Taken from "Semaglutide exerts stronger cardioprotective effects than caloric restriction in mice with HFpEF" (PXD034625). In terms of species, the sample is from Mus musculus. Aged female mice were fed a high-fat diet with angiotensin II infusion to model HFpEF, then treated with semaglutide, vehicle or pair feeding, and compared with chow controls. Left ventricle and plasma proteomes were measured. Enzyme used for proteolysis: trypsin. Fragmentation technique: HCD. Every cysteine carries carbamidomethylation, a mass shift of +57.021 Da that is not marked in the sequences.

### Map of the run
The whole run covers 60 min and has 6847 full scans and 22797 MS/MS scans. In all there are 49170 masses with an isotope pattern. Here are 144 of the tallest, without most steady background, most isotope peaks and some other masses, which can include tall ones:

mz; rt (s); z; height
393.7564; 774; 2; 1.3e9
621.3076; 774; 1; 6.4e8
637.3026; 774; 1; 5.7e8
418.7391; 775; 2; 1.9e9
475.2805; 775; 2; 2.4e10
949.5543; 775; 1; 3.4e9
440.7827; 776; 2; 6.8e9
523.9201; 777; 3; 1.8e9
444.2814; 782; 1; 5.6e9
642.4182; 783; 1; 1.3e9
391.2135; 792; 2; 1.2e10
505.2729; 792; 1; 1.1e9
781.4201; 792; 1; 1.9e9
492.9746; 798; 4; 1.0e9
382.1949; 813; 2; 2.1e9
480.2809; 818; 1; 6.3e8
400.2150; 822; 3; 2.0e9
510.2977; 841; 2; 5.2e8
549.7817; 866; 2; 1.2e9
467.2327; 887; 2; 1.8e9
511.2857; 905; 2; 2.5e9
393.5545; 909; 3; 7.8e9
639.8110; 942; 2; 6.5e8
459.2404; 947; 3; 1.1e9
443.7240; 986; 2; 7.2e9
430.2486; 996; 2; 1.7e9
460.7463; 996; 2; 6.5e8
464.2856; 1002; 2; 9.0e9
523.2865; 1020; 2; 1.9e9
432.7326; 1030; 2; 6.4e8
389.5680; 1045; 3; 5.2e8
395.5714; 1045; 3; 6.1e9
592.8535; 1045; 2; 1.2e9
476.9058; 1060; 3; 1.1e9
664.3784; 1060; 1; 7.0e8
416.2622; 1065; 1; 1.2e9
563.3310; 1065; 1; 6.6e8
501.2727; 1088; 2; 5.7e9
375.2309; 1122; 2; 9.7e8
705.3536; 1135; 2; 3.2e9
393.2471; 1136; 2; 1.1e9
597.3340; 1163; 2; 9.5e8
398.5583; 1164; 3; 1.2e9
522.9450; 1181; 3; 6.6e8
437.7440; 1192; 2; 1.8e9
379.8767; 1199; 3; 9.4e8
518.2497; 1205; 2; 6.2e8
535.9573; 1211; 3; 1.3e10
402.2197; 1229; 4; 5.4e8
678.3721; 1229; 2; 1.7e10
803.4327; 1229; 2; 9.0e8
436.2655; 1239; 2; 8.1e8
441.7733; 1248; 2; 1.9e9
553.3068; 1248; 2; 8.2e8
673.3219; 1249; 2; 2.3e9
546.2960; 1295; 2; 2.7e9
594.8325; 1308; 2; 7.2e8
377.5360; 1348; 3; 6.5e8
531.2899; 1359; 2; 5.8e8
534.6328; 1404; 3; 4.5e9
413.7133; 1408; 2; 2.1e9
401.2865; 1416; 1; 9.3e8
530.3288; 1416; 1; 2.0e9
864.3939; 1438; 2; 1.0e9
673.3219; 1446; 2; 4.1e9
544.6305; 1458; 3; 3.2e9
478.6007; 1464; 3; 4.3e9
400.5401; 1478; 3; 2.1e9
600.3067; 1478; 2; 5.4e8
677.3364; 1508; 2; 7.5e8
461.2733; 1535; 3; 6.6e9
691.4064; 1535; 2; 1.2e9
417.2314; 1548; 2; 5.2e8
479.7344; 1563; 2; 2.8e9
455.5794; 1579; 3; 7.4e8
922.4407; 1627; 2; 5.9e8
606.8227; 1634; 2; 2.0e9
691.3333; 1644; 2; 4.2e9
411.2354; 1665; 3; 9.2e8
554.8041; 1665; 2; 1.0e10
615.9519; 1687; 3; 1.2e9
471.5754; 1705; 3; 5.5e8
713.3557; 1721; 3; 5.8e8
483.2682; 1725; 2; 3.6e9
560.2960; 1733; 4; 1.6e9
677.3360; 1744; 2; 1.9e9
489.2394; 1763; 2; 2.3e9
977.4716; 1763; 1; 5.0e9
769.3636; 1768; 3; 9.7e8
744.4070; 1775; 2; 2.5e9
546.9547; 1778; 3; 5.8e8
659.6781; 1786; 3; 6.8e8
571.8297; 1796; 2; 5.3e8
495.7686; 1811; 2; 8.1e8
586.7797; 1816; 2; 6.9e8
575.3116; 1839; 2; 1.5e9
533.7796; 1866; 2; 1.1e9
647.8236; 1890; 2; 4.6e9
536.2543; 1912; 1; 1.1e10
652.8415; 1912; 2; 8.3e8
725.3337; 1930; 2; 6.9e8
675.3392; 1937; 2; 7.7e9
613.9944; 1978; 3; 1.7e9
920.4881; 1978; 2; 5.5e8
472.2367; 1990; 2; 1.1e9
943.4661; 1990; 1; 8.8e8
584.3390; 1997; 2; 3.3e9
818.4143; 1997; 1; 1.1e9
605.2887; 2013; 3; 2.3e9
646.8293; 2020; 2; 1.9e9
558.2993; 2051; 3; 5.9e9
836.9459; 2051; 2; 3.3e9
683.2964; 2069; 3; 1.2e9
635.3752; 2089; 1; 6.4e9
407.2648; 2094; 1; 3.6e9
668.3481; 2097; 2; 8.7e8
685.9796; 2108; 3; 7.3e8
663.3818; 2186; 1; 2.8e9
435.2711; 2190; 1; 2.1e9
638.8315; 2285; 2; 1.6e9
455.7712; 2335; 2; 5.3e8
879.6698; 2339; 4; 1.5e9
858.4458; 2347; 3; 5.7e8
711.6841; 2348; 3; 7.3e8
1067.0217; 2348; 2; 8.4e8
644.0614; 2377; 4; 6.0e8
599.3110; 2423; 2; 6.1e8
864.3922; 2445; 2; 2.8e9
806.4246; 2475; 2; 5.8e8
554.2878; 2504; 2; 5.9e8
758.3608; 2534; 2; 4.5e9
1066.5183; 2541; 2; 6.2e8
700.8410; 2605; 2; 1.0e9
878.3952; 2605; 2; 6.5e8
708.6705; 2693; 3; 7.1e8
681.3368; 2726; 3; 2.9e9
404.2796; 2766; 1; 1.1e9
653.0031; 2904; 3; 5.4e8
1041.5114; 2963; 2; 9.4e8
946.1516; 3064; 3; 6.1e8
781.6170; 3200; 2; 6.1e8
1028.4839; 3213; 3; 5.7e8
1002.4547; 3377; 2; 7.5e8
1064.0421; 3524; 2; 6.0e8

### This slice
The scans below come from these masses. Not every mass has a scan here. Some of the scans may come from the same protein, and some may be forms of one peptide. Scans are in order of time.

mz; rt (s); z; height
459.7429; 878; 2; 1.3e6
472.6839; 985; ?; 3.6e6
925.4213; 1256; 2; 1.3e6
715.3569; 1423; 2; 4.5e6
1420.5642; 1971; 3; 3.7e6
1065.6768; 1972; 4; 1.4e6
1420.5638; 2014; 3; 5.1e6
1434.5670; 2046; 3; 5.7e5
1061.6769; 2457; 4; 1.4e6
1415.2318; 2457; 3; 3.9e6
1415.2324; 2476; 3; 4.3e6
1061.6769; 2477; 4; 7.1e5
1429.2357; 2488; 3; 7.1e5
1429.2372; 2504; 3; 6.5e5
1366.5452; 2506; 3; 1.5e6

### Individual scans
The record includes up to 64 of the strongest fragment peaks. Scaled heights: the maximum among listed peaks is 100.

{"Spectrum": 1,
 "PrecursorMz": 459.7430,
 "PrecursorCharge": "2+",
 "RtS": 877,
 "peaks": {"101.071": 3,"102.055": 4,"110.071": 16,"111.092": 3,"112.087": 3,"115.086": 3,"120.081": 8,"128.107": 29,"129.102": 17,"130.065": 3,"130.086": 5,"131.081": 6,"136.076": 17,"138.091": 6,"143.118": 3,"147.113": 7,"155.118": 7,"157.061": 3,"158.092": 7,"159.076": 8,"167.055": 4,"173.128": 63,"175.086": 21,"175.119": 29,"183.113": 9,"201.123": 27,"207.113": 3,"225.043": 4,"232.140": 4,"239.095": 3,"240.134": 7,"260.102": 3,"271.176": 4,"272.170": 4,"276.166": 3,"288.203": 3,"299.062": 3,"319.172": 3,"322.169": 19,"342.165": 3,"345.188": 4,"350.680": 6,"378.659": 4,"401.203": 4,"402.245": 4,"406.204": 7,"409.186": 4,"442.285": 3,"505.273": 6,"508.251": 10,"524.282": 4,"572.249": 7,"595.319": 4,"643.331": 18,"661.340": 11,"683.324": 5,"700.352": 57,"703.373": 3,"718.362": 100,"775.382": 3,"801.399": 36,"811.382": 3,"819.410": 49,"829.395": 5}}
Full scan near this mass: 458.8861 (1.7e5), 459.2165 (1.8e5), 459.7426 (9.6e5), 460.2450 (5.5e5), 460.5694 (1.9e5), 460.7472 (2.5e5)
Hits:
1. VTGW[Oxidation]GNLR (confidence 0.75)
Source protein: Prothrombin (F2, P19221), if the peptide is right
Annotation: 112.087 immonium R-NH3, 131.081 internal TG-CO, 158.092 y1-NH3, 159.076 internal TG, 173.128 a2, 175.119 y1, 183.113 b2-H2O, 201.123 b2, 240.134 b3-H2O, 260.102 internal GW[Oxidation], 271.176 y2-NH3, 288.203 y2, 401.203 y7-H2O++, 402.245 y3, 661.340 y5, 718.362 y6, 801.399 y7-H2O, 819.410 y7

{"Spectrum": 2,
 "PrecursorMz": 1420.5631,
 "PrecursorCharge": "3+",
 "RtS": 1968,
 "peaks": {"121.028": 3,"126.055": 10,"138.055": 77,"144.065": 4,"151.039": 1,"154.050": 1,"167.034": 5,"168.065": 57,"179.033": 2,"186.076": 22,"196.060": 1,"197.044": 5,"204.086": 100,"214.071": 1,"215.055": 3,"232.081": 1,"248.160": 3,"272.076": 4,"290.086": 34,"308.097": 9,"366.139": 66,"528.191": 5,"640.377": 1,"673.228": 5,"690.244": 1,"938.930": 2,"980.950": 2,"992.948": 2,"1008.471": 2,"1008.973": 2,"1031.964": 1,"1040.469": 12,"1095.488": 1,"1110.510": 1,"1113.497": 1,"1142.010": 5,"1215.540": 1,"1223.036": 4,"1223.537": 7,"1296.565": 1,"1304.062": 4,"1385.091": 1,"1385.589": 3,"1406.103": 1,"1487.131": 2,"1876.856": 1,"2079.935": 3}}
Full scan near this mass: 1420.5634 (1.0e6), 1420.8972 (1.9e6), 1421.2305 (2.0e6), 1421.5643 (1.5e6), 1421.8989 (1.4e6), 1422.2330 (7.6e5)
Hits: no reliable match

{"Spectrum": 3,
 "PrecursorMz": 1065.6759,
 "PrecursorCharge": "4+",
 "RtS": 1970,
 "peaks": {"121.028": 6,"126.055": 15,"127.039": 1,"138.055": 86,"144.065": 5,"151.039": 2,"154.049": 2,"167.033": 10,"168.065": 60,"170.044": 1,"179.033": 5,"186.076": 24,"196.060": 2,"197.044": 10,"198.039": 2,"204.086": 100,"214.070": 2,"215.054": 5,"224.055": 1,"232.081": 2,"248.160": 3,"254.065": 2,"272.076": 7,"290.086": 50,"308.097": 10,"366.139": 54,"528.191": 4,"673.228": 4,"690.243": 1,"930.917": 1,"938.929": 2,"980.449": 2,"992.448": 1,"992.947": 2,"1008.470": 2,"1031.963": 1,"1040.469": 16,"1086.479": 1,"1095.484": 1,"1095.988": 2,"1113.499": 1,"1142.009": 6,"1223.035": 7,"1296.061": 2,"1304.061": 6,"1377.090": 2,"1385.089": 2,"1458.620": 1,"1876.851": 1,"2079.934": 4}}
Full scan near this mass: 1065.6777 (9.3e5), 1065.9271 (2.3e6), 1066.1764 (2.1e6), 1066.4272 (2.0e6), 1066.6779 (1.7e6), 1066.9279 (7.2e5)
Hits: none found

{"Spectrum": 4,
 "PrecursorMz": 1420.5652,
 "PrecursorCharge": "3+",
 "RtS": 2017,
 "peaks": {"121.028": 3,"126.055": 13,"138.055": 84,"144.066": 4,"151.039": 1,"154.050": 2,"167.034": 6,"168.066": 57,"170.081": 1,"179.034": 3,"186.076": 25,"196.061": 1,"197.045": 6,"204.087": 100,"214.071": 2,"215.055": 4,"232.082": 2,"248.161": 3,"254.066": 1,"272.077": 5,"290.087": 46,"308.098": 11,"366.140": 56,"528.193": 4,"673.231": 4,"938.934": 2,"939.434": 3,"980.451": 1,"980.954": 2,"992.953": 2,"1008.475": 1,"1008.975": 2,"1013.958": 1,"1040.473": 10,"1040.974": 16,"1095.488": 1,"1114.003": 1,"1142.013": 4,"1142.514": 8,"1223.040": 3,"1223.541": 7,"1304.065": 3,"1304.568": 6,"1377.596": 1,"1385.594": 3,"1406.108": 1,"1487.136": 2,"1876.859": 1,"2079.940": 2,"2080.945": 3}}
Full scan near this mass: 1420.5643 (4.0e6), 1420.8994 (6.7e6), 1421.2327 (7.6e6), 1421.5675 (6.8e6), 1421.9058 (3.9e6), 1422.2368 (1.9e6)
Hits: unassigned

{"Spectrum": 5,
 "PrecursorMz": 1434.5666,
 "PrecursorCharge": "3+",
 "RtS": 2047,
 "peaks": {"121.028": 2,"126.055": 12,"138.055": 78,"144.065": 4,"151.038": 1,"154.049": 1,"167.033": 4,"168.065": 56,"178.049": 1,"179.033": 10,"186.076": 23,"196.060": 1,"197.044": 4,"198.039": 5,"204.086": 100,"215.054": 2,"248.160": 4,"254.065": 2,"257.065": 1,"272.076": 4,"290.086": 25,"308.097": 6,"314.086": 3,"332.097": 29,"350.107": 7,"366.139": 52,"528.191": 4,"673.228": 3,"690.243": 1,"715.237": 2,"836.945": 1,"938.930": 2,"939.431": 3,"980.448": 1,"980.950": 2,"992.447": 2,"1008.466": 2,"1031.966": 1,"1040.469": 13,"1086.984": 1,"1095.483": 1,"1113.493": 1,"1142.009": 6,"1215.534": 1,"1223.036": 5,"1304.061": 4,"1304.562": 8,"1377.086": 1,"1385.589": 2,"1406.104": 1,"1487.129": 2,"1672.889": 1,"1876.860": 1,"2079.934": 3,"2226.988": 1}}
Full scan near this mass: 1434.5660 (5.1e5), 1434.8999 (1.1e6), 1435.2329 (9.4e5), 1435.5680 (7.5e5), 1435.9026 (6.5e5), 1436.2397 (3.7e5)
Hits: no peptide assigned

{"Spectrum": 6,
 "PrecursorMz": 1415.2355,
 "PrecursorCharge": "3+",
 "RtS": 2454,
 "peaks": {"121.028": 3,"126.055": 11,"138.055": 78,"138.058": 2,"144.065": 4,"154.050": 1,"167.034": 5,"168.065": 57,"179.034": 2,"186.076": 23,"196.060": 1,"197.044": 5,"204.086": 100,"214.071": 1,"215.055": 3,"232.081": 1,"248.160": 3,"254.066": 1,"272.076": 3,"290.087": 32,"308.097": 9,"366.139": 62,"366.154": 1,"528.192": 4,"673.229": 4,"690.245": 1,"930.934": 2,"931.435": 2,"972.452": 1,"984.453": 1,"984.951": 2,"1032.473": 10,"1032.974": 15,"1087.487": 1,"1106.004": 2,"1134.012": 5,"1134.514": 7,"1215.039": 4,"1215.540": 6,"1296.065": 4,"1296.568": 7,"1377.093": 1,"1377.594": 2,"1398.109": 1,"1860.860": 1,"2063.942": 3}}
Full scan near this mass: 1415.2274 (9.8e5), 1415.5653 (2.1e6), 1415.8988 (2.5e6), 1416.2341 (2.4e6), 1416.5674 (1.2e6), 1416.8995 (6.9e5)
Hits: not identified

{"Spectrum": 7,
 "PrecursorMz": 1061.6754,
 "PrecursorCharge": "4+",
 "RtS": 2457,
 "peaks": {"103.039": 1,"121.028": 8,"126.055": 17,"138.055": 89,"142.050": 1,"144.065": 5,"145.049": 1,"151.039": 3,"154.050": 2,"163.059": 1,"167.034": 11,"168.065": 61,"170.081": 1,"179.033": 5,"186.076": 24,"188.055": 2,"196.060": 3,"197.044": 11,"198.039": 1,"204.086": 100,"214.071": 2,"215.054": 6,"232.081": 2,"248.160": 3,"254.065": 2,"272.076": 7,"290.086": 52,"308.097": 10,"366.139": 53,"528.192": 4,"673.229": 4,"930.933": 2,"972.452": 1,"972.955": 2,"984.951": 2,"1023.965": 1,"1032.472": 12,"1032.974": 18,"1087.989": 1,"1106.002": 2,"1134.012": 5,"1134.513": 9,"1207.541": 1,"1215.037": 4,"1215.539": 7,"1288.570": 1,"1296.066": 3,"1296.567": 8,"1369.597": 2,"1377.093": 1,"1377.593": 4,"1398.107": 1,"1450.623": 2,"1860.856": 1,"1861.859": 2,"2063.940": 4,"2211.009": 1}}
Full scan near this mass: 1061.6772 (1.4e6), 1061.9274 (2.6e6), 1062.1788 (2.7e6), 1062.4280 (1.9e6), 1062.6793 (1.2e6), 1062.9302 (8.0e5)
Hits: none found

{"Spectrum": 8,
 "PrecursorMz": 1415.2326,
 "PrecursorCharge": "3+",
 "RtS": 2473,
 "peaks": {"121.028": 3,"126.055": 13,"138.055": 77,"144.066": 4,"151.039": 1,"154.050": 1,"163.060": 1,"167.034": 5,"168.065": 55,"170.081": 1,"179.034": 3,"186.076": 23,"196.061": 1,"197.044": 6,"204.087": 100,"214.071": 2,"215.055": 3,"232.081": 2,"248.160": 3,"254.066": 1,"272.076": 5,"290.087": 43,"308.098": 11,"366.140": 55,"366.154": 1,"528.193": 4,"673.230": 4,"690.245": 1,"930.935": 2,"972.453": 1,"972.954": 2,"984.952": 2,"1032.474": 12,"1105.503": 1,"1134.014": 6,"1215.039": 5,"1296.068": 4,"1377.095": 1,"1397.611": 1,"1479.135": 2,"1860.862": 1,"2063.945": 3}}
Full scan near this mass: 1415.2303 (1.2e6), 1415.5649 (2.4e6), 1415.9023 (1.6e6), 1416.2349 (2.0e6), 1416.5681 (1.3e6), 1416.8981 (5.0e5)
Hits: no confident match

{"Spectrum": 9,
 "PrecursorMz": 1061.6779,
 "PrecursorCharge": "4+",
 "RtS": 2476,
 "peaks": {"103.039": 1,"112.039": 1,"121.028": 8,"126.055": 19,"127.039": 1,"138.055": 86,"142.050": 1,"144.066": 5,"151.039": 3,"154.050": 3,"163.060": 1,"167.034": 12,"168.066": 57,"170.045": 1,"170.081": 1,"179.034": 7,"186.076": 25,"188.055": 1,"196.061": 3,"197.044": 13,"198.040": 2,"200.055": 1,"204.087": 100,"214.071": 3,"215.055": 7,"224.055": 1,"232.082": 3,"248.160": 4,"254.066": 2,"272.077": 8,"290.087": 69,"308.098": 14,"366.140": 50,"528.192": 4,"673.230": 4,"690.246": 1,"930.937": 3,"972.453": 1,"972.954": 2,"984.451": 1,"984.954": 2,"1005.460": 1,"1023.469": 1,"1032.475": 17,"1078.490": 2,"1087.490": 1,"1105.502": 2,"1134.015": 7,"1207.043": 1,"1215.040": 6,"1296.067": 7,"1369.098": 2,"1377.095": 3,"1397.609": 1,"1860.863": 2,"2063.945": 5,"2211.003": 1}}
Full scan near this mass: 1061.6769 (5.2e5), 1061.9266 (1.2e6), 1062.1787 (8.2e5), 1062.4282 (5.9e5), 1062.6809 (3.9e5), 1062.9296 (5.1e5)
Hits: unassigned

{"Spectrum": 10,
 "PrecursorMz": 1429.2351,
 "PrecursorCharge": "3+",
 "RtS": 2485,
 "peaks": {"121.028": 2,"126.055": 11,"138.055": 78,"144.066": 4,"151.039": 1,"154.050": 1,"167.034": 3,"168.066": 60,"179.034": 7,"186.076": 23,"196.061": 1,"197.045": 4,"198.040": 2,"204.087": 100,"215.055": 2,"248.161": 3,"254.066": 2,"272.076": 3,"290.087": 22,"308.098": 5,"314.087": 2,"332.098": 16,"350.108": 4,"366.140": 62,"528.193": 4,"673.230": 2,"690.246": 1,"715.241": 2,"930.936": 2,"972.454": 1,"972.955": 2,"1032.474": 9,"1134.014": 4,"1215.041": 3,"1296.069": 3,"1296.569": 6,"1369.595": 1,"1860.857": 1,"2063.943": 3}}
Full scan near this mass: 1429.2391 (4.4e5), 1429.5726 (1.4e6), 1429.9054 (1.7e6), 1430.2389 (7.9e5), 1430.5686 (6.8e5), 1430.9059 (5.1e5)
Hits: not identified

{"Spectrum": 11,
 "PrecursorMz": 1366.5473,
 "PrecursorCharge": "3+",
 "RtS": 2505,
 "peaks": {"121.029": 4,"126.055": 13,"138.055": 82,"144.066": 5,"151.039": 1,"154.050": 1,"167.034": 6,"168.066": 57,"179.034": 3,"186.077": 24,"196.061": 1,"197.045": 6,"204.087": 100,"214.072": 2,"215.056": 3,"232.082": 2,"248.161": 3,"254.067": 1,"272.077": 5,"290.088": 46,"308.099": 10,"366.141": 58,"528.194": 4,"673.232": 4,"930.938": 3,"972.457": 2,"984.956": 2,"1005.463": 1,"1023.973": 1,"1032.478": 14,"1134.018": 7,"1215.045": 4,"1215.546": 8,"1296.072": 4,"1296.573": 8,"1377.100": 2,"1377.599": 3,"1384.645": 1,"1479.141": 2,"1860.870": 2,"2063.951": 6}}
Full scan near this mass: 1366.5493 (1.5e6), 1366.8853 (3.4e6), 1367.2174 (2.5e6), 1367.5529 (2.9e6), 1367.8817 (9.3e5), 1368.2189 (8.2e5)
Hits: unknown

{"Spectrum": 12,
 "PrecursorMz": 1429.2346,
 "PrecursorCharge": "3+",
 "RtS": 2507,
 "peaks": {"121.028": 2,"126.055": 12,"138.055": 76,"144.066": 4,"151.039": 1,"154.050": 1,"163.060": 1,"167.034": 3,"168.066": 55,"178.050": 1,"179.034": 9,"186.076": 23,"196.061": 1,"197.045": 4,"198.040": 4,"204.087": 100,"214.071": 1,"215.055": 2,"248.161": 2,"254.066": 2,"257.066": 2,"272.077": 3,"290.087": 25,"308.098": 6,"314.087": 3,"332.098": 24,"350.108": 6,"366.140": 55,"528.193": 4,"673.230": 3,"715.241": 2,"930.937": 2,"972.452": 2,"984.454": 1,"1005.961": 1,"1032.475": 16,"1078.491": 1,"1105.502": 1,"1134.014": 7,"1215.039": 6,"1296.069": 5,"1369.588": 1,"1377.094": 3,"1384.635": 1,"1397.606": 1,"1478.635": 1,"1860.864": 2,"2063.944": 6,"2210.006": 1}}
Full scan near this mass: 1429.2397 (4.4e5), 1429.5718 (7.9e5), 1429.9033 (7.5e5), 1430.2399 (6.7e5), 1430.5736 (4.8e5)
Hits: not identified

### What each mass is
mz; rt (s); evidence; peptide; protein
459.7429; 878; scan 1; VTGW[Oxidation]GNLR (uncertain); F2, if the peptide is right
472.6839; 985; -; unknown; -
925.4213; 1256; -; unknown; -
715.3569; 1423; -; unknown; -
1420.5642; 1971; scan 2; unknown; -
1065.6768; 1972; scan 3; unknown; -
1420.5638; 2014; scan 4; unknown; -
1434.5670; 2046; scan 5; unknown; -
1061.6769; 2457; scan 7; unknown; -
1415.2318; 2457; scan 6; unknown; -
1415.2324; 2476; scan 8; unknown; -
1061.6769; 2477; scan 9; unknown; -
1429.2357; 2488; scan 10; unknown; -
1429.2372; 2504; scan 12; unknown; -
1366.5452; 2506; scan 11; unknown; -